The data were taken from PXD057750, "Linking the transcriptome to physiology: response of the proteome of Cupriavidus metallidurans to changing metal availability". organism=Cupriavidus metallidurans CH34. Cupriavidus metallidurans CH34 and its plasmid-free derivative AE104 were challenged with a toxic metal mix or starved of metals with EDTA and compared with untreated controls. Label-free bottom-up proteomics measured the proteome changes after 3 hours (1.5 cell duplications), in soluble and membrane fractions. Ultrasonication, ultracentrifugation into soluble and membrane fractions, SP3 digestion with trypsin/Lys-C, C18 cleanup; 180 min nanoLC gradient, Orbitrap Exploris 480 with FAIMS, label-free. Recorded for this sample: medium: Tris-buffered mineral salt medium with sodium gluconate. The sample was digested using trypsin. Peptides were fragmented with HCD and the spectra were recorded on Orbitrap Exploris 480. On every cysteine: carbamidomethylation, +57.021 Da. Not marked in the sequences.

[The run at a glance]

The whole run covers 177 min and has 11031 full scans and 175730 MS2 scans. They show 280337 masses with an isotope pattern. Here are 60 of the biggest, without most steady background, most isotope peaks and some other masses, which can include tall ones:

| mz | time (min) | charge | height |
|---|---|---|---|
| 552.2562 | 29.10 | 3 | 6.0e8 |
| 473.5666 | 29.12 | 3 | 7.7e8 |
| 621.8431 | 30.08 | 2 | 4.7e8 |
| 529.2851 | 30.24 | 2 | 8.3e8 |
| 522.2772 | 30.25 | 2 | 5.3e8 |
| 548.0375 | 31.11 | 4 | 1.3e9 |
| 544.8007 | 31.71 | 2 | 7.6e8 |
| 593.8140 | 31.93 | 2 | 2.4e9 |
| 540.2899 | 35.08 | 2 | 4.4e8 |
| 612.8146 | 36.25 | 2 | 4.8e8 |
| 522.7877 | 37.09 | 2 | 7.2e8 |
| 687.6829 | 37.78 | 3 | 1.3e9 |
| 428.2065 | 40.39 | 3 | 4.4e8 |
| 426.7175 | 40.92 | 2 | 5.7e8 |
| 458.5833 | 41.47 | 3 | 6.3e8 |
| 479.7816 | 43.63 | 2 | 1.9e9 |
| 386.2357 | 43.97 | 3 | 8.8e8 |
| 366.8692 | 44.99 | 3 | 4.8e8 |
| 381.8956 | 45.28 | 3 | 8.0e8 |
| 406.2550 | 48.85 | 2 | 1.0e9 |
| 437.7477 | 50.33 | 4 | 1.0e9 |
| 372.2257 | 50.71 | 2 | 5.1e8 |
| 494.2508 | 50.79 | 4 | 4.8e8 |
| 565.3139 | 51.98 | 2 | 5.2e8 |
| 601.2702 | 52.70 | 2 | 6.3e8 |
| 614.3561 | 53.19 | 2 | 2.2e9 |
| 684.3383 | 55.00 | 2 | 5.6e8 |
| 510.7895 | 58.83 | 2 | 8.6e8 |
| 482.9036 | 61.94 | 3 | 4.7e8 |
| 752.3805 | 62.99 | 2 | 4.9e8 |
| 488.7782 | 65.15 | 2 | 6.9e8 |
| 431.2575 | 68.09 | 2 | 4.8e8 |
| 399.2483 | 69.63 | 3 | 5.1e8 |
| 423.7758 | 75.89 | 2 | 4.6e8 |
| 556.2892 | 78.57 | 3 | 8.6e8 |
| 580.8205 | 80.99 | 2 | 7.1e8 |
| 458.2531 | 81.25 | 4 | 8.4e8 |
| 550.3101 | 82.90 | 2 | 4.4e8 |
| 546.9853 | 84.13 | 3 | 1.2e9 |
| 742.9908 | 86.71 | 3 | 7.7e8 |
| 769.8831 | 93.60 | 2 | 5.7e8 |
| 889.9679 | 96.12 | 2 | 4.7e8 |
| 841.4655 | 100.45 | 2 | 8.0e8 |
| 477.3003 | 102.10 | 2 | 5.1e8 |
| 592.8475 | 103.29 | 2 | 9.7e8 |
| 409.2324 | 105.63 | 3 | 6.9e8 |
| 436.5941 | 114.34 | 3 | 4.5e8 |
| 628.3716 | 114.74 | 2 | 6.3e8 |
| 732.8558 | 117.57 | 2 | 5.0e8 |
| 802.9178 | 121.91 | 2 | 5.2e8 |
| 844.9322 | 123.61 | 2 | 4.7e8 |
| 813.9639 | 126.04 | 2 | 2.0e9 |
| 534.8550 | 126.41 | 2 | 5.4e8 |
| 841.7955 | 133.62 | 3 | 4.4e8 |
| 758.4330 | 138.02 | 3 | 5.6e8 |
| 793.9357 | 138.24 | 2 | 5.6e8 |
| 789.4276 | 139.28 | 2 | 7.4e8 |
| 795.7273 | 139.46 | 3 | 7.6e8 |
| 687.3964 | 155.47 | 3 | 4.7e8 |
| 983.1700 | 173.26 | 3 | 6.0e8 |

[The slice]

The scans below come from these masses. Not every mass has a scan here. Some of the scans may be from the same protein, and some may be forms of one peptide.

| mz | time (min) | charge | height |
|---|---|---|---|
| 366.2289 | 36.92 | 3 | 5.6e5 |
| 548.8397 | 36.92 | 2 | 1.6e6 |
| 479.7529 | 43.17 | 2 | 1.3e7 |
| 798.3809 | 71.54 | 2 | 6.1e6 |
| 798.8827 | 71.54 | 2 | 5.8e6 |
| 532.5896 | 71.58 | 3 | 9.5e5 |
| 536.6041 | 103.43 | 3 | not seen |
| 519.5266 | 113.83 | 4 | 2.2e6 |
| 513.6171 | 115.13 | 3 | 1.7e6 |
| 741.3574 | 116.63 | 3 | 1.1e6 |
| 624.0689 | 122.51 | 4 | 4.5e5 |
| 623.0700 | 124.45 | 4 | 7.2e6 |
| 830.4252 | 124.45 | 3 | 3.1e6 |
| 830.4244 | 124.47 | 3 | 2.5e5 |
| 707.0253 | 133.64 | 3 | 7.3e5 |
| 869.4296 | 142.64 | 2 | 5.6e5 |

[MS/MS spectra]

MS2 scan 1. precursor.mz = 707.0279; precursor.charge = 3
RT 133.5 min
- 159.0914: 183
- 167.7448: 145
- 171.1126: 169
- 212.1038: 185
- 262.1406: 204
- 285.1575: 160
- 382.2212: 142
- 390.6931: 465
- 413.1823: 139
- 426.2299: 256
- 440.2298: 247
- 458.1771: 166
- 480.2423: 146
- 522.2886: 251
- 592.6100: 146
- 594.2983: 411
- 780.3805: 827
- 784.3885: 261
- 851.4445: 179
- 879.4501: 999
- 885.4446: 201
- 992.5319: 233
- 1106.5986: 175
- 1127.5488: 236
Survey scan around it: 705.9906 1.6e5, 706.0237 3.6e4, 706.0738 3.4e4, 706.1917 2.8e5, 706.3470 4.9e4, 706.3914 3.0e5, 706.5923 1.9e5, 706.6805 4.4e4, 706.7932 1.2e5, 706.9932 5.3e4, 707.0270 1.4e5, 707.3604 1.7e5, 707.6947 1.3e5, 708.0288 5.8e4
Interpretation: PGARPDWVINQTFDLFDK - 0.99
Source protein: Large ribosomal subunit assembly factor BipA (bipA, Q1LLS3)
Assignments:
  159.0914 W immonium
  262.1406 y2
  382.2212 b4
  390.6931 b7(2+)
  440.2298 b8(2+)
  522.2886 y4
  594.2983 b6
  780.3805 b7
  784.3885 y6
  879.4501 b8
  885.4446 y7
  992.5319 b9
  1127.5488 y9

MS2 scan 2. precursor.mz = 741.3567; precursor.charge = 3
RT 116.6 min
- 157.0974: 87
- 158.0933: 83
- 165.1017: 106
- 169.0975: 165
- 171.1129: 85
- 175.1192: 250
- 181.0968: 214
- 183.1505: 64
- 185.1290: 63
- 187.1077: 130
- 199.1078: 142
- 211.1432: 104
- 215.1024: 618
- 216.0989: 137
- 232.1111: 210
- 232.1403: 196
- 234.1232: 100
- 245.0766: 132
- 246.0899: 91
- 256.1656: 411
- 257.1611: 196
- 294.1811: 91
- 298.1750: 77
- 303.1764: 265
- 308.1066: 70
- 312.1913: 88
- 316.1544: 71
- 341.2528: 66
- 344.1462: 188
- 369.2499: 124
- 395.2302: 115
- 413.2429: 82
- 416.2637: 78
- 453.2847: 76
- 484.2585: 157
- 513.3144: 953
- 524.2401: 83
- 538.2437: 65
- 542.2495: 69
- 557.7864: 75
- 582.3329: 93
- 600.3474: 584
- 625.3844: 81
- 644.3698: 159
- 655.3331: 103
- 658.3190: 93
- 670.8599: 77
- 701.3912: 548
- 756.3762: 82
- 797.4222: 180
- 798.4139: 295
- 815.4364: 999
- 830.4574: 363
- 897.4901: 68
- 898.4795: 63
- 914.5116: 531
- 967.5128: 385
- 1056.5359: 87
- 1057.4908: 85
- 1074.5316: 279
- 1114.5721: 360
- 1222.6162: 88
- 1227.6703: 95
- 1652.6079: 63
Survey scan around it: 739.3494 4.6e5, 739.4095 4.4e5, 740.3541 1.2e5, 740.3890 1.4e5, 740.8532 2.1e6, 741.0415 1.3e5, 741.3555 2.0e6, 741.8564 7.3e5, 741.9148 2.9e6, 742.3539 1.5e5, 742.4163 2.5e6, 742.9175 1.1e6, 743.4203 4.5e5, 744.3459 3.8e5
Interpretation: VDEPTLTMNFCVNTSPLAGR - 0.99
Source protein: Large ribosomal subunit assembly factor BipA (bipA, Q1LLS3)
Assignments:
  158.0933 y1-17
  171.1129 PT-28 internal
  175.1192 y1
  181.0968 PT-18 internal
  183.1505 PL-28 internal
  185.1290 LA internal
  187.1077 a2
  199.1078 PT internal
  211.1432 PL internal
  215.1024 b2
  216.0989 NT internal
  232.1403 y2
  245.0766 DE internal
  246.0899 MN internal
  257.1611 y5(2+)
  294.1811 PTL-18 internal
  298.1750 SPL internal
  303.1764 y3
  308.1066 FC internal
  312.1913 PTL internal
  316.1544 a3
  344.1462 b3
  413.2429 PTLT internal
  416.2637 y4
  513.3144 y5
  524.2401 b5-18
  542.2495 b5
  582.3329 y6-18
  600.3474 y6
  655.3331 b6
  658.3190 PTLTMN internal
  701.3912 y7
  756.3762 b7
  797.4222 y8-18
  798.4139 y8-17
  815.4364 y8
  897.4901 y9-17
  914.5116 y9
  1056.5359 y10-18
  1074.5316 y10

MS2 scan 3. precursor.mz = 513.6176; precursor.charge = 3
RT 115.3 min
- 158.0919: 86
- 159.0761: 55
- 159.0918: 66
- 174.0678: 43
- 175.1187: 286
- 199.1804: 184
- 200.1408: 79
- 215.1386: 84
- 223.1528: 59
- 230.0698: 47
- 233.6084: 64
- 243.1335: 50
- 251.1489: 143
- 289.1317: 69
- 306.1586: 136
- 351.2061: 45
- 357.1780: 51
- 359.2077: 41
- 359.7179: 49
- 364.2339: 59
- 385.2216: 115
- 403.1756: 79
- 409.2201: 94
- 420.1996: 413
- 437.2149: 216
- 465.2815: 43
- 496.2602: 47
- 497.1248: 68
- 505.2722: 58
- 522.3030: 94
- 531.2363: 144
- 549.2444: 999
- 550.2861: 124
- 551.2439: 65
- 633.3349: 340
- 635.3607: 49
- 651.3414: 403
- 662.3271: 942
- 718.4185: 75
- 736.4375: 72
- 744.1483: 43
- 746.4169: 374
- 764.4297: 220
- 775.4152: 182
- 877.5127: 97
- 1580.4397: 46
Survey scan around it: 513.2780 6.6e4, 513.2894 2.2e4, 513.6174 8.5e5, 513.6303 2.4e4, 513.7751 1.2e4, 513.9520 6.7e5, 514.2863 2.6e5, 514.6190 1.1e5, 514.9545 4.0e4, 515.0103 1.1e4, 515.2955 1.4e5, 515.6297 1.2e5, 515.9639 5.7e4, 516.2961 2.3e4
Interpretation: GELHLTILLENMR - 0.99
Source protein: Large ribosomal subunit assembly factor BipA (bipA, Q1LLS3)
Assignments:
  158.0919 y1-17
  159.0761 a2
  175.1187 y1
  215.1386 LT internal
  223.1528 LH-28 internal
  243.1335 EL internal
  251.1489 LH internal
  289.1317 y2-17
  306.1586 y2
  357.1780 LEN internal
  364.2339 LHL internal
  403.1756 y3-17
  409.2201 a4
  420.1996 y3
  437.2149 b4
  465.2815 LHLT internal
  531.2363 y4-18
  549.2444 y4
  633.3349 b6-18
  651.3414 b6
  662.3271 y5
  736.4375 a7
  746.4169 b7-18
  764.4297 b7
  775.4152 y6
  877.5127 b8

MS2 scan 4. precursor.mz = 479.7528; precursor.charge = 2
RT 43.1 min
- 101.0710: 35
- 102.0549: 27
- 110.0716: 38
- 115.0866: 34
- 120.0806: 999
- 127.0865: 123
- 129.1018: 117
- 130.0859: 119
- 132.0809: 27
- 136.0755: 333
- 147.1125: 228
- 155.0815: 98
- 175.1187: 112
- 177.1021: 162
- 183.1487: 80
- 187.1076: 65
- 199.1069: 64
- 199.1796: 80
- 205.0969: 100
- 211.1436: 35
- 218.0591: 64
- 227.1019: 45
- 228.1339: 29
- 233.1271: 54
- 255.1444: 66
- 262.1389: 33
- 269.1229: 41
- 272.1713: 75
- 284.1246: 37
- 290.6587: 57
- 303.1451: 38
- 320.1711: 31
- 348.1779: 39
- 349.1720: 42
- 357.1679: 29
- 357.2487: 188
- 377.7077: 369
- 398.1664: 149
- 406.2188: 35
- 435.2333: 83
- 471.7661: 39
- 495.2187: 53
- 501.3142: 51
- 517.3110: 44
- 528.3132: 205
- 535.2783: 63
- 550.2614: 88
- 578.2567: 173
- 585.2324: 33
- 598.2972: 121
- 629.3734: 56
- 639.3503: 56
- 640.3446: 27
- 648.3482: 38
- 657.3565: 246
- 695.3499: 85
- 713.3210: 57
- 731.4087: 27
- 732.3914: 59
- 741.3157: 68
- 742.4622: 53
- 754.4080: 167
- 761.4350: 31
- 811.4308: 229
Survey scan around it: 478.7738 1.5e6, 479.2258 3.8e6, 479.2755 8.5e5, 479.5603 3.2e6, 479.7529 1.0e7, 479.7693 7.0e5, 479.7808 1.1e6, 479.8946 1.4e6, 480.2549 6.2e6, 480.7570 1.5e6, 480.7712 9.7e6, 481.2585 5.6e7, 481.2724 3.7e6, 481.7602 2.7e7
Interpretation: FGPEGNPIK - 0.99
Source protein: Large ribosomal subunit assembly factor BipA (bipA, Q1LLS3)
Assignments:
  102.0549 E immonium
  120.0806 F immonium
  127.0865 GP-28 internal
  129.1018 y1-18
  130.0859 y1-17
  147.1125 y1
  155.0815 GP internal
  177.1021 a2
  183.1487 PI-28 internal
  199.1069 PE-28 internal
  205.0969 b2
  211.1436 PI internal
  227.1019 PE internal
  269.1229 GNP internal
  284.1246 GPE internal
  357.2487 y3
  377.7077 y7(2+)
  398.1664 PEGN internal
  406.2188 y8(2+)
  495.2187 PEGNP internal
  528.3132 y5
  585.2324 b6-17
  639.3503 y6-18
  657.3565 y6
  754.4080 y7
  811.4308 y8

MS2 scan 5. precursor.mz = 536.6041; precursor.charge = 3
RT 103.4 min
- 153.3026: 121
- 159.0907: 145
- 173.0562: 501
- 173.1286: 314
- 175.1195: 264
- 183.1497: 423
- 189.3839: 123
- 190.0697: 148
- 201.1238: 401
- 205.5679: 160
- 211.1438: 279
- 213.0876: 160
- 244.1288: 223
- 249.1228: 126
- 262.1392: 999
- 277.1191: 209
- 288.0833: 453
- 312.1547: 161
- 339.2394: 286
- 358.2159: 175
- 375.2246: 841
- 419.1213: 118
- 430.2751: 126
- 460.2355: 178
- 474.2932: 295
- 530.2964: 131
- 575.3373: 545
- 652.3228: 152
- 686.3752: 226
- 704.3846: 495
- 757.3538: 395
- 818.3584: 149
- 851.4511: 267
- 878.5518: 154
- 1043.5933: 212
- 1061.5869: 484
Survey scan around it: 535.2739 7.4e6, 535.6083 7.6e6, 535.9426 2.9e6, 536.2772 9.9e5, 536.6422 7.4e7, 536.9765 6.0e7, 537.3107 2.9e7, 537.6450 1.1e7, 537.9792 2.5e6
Interpretation: DGDMKPLFETVLDK - 0.99
Source protein: Large ribosomal subunit assembly factor BipA (bipA, Q1LLS3)
Assignments:
  173.0562 b2
  173.1286 TV-28 internal
  183.1497 PL-28 internal
  201.1238 TV internal
  211.1438 PL internal
  244.1288 y2-18
  249.1228 FE-28 internal
  262.1392 y2
  277.1191 FE internal
  288.0833 b3
  339.2394 KPL internal
  375.2246 y3
  419.1213 b4
  474.2932 y4
  575.3373 y5
  686.3752 y6-18
  704.3846 y6
  757.3538 b7
  851.4511 y7
  1061.5869 y9

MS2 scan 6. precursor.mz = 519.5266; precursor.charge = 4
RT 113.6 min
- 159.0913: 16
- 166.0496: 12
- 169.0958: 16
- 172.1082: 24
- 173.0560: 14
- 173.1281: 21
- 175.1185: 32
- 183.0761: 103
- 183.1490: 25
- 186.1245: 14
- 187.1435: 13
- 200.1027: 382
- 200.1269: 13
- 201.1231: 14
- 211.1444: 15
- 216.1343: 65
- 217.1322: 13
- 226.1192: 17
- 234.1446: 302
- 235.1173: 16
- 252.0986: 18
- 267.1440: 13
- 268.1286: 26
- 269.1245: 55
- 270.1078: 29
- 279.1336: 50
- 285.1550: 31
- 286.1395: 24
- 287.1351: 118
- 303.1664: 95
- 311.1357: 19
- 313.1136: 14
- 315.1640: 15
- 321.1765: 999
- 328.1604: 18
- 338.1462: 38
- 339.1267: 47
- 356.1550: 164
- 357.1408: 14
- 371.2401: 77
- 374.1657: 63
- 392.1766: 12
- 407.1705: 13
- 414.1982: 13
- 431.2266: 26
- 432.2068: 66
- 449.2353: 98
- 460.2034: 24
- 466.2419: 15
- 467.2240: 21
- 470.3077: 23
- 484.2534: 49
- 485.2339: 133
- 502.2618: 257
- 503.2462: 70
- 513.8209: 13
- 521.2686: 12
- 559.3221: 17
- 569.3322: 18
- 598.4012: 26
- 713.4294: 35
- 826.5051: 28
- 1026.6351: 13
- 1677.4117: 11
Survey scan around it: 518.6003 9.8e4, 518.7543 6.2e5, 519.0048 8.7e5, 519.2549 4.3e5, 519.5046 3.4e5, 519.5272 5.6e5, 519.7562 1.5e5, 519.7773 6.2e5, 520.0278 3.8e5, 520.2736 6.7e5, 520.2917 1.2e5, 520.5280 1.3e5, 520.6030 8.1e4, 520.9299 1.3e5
Interpretation: DGDM(ox)KPLFETVLDKVPVR - 0.90
Source protein: Large ribosomal subunit assembly factor BipA (bipA, Q1LLS3)
Assignments:
  173.0560 b2
  175.1185 y1
  186.1245 y3(2+)
  371.2401 y3
  470.3077 y4
  513.8209 y9(2+)
  569.3322 y10-18(2+)
  598.4012 y5
  713.4294 y6
  826.5051 y7
  1026.6351 y9

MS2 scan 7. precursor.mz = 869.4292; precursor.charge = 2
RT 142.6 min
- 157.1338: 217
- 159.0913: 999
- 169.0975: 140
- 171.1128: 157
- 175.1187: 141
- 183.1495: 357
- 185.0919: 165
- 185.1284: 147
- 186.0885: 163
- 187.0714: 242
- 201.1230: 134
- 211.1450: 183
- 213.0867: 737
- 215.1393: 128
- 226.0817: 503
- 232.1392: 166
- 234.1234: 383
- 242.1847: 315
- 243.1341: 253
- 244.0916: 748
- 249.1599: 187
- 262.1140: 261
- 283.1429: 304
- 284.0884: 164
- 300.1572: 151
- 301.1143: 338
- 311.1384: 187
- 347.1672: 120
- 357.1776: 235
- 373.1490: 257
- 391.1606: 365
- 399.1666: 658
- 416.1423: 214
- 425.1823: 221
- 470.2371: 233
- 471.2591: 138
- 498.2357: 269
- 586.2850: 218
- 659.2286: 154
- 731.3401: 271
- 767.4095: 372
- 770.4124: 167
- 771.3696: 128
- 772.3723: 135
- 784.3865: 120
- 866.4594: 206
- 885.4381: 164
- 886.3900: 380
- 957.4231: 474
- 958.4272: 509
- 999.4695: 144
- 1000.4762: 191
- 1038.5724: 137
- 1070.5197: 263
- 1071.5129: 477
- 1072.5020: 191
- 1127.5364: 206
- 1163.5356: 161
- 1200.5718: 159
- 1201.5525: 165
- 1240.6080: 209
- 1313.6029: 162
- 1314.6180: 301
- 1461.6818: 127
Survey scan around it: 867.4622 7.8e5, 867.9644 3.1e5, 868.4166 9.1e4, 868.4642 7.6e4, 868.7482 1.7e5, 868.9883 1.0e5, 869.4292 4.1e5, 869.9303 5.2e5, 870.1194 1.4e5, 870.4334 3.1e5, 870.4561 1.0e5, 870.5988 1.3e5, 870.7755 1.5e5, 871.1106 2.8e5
Relative to scan 1, the neutral mass is about 381.22 Da lighter. The peaks in common include scan 1's y6, y7 and y9. Moved by the same mass: scan 1's b6 to 213.0867 (b2 here), b7 to 399.1666 (b3 here), b8 to 498.2357 (b4 here).
Interpretation: PDWVINQTFDLFDK - 0.75
Source protein: Large ribosomal subunit assembly factor BipA (bipA, Q1LLS3), if the peptide is right
Assignments:
  159.0913 W immonium
  185.0919 a2
  213.0867 b2
  399.1666 b3
  470.2371 a4
  498.2357 b4
  784.3865 y6
  885.4381 y7
  1127.5364 y9

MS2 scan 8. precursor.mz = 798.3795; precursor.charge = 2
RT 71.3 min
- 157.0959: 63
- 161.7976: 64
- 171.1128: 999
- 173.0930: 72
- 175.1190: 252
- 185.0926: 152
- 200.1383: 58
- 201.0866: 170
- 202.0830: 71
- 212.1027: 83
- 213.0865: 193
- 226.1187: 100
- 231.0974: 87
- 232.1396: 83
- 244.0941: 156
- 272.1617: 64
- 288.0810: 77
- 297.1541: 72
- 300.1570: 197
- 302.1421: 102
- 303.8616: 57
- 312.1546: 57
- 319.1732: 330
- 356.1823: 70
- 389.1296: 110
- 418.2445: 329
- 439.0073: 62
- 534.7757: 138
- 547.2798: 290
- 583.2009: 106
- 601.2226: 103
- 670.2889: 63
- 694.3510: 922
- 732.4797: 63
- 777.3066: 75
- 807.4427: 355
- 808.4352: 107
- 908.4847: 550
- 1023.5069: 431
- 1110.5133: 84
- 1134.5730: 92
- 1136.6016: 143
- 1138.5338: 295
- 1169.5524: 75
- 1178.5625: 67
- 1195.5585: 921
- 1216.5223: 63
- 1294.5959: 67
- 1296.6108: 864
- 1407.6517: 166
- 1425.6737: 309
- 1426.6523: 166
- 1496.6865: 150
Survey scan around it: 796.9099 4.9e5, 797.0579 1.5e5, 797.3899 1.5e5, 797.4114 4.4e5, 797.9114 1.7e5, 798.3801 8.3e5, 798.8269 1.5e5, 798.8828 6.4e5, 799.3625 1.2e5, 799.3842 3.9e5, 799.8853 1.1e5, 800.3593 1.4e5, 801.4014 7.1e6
Interpretation: VAETGDDTIFEVSGR - 0.99
Source protein: Large ribosomal subunit assembly factor BipA (bipA, Q1LLS3)
Assignments:
  171.1128 b2
  173.0930 AE-28 internal
  175.1190 y1
  201.0866 AE internal
  213.0865 ET-18 internal
  231.0974 ET internal
  232.1396 y2
  272.1617 a3
  288.0810 GDD internal
  300.1570 b3
  302.1421 y3-17
  319.1732 y3
  389.1296 TGDD internal
  418.2445 y4
  547.2798 y5
  694.3510 y6
  807.4427 y7
  908.4847 y8
  1023.5069 y9
  1138.5338 y10
  1195.5585 y11
  1296.6108 y12
  1407.6517 y13-18
  1425.6737 y13
  1496.6865 y14

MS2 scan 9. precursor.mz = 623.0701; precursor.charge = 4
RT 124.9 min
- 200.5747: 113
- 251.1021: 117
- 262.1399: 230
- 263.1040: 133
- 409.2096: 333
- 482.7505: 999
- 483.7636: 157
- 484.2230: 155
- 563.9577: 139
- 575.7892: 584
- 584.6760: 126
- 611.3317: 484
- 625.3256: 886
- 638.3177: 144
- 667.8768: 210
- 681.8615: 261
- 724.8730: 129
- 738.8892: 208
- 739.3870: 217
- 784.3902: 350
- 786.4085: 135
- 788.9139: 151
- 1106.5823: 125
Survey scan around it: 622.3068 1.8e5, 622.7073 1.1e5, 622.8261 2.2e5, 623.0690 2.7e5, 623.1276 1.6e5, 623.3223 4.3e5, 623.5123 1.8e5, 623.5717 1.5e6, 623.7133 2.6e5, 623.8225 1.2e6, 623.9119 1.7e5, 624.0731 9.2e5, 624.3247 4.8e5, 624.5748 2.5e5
Relative to scan 1, this peptide measures about 370.19 Da heavier. Recurring here: scan 1's y2 and y6. Moved by the same mass, divided by the ion's charge: that scan's b7(2+) to 575.7892 (b10(2+) here), b8(2+) to 625.3256 (b11(2+) here).
Interpretation: VDRPGARPDWVINQTFDLFDK - 0.90
Source protein: Large ribosomal subunit assembly factor BipA (bipA, Q1LLS3)
Assignments:
  262.1399 y2
  263.1040 FD internal
  409.2096 y3
  482.7505 b9(2+)
  575.7892 b10(2+)
  625.3256 b11(2+)
  681.8615 b12(2+)
  738.8892 b13(2+)
  739.3870 b13(2+) 13C
  784.3902 y6

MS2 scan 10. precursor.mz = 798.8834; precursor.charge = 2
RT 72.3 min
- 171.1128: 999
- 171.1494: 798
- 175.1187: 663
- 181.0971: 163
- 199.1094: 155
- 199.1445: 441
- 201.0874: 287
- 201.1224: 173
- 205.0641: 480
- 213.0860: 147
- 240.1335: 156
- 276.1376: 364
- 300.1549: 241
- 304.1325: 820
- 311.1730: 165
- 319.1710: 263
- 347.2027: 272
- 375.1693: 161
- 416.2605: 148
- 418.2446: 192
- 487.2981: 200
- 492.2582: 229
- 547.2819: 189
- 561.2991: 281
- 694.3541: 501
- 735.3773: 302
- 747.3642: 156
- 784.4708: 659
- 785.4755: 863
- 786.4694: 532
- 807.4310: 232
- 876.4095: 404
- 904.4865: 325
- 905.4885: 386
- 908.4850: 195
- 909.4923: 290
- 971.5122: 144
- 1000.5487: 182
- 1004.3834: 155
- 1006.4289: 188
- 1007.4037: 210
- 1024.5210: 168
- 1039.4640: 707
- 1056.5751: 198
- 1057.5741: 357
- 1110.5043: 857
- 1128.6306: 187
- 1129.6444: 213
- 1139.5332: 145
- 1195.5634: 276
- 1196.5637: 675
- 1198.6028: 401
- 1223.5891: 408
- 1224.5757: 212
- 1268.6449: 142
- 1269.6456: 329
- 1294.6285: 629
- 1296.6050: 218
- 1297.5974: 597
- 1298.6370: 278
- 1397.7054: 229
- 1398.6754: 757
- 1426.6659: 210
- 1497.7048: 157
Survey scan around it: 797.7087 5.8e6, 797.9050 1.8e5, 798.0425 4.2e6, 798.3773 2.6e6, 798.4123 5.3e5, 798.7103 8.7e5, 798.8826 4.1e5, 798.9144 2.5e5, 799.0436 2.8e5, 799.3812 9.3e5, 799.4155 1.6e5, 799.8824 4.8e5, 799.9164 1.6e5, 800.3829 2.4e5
Interpretation: VAETGDDTIFEVSGR via the M+1 peak - 0.99
Source protein: Large ribosomal subunit assembly factor BipA (bipA, Q1LLS3)
Assignments:
  171.1128 b2
  175.1187 y1
  300.1549 b3
  319.1710 y3
  418.2446 y4
  547.2819 y5
  694.3541 y6
  807.4310 y7
  908.4850 y8
  909.4923 y8 13C
  1195.5634 y11
  1196.5637 y11 13C
  1296.6050 y12
  1297.5974 y12 13C

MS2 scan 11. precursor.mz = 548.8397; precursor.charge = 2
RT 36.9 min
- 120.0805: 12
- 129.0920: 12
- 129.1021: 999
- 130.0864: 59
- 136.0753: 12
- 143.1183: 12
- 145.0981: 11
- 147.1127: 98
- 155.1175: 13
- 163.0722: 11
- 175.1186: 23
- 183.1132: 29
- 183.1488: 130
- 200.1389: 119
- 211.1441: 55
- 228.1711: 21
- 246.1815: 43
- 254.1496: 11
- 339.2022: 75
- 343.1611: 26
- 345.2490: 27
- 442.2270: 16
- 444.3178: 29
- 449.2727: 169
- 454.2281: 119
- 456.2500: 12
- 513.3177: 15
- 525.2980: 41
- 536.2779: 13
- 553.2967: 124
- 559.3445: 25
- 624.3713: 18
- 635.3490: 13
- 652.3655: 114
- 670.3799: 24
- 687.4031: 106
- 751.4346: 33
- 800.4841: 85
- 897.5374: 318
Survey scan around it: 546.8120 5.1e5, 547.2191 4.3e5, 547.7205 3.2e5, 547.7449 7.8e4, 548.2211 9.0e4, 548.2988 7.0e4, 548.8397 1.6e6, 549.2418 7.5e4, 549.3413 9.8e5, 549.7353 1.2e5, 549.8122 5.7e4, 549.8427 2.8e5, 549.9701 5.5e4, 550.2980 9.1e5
Interpretation: AKPLQDVVVK - 0.99
Source protein: Large ribosomal subunit assembly factor BipA (bipA, Q1LLS3)
Assignments:
  129.1021 y1-18
  130.0864 y1-17
  147.1127 y1
  183.1132 b2-17
  200.1389 b2
  228.1711 y2-18
  246.1815 y2
  339.2022 PLQ internal
  343.1611 QDV internal
  345.2490 y3
  442.2270 QDVV internal
  444.3178 y4
  449.2727 y8(2+)
  454.2281 PLQD internal
  513.3177 y9(2+)
  553.2967 PLQDV internal
  559.3445 y5
  635.3490 b6-18
  652.3655 PLQDVV internal
  670.3799 y6-17
  687.4031 y6
  800.4841 y7
  897.5374 y8

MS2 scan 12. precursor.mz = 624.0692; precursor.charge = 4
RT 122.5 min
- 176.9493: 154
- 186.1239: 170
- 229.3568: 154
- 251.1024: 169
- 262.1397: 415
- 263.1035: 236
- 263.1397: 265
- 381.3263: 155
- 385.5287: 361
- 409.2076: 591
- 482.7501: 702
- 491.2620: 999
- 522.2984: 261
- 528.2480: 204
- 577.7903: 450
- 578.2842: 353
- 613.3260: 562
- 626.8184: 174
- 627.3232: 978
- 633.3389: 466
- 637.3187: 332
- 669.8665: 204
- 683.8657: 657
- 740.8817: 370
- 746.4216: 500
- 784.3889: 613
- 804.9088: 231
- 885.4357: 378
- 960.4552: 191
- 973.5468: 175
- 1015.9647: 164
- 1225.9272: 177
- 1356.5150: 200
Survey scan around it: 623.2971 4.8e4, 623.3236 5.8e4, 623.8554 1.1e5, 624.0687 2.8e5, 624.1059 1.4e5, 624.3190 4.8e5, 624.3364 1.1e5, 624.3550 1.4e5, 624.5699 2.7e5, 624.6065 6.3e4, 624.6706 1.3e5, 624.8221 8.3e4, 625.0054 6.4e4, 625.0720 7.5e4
Relative to scan 9, the neutral mass is about 4.00 Da heavier. Shared peaks include that scan's b9(2+), y2, y3 and y6. Moved by the same mass, divided by the ion's charge: scan 9's b10(2+) to 577.7903, b11(2+) to 627.3232, b12(2+) to 683.8657, b13(2+) to 740.8817.
Interpretation: VDRPGARPDW(kyn)VINQTFDLFDK - 0.90
Source protein: Large ribosomal subunit assembly factor BipA (bipA, Q1LLS3)
Assignments:
  262.1397 y2
  263.1035 FD internal
  263.1397 b5(2+)
  385.5287 b10(3+)
  409.2076 y3
  482.7501 b9(2+)
  522.2984 y4
  577.7903 b10(2+)
  627.3232 b11(2+)
  637.3187 y5
  683.8657 b12(2+)
  740.8817 b13(2+)
  784.3889 y6
  804.9088 b14(2+)
  885.4357 y7

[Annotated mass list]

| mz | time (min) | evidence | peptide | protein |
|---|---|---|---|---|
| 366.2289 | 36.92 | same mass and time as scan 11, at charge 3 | AKPLQDVVVK | bipA |
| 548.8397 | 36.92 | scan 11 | AKPLQDVVVK | bipA |
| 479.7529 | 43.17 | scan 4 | FGPEGNPIK | bipA |
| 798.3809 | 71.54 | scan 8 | VAETGDDTIFEVSGR | bipA |
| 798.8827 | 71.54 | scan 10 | VAETGDDTIFEVSGR via the M+1 peak | bipA |
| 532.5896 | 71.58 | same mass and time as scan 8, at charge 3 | VAETGDDTIFEVSGR | bipA |
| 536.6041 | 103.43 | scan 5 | DGDMKPLFETVLDK | bipA |
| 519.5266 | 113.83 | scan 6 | DGDM(ox)KPLFETVLDKVPVR | bipA |
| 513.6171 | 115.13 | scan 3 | GELHLTILLENMR | bipA |
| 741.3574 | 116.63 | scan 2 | VDEPTLTMNFCVNTSPLAGR | bipA |
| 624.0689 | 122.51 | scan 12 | VDRPGARPDW(kyn)VINQTFDLFDK | bipA |
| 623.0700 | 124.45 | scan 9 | VDRPGARPDWVINQTFDLFDK | bipA |
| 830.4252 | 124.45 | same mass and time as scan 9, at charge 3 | VDRPGARPDWVINQTFDLFDK | bipA |
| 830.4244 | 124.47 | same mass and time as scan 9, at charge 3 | VDRPGARPDWVINQTFDLFDK | bipA |
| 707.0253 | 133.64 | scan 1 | PGARPDWVINQTFDLFDK | bipA |
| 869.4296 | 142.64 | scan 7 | PDWVINQTFDLFDK (uncertain) | bipA, if the peptide is right |

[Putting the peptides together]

- Scans 1, 2, 3, 4, 5, 6, 8, 9, 10, 11 and 12: 9 peptides of Large ribosomal subunit assembly factor BipA (bipA, Q1LLS3). These scans cover residues 130-150, 180-197, 231-249, 303-322 and 348-375 of its 607 residues. Scan 7 may belong here too.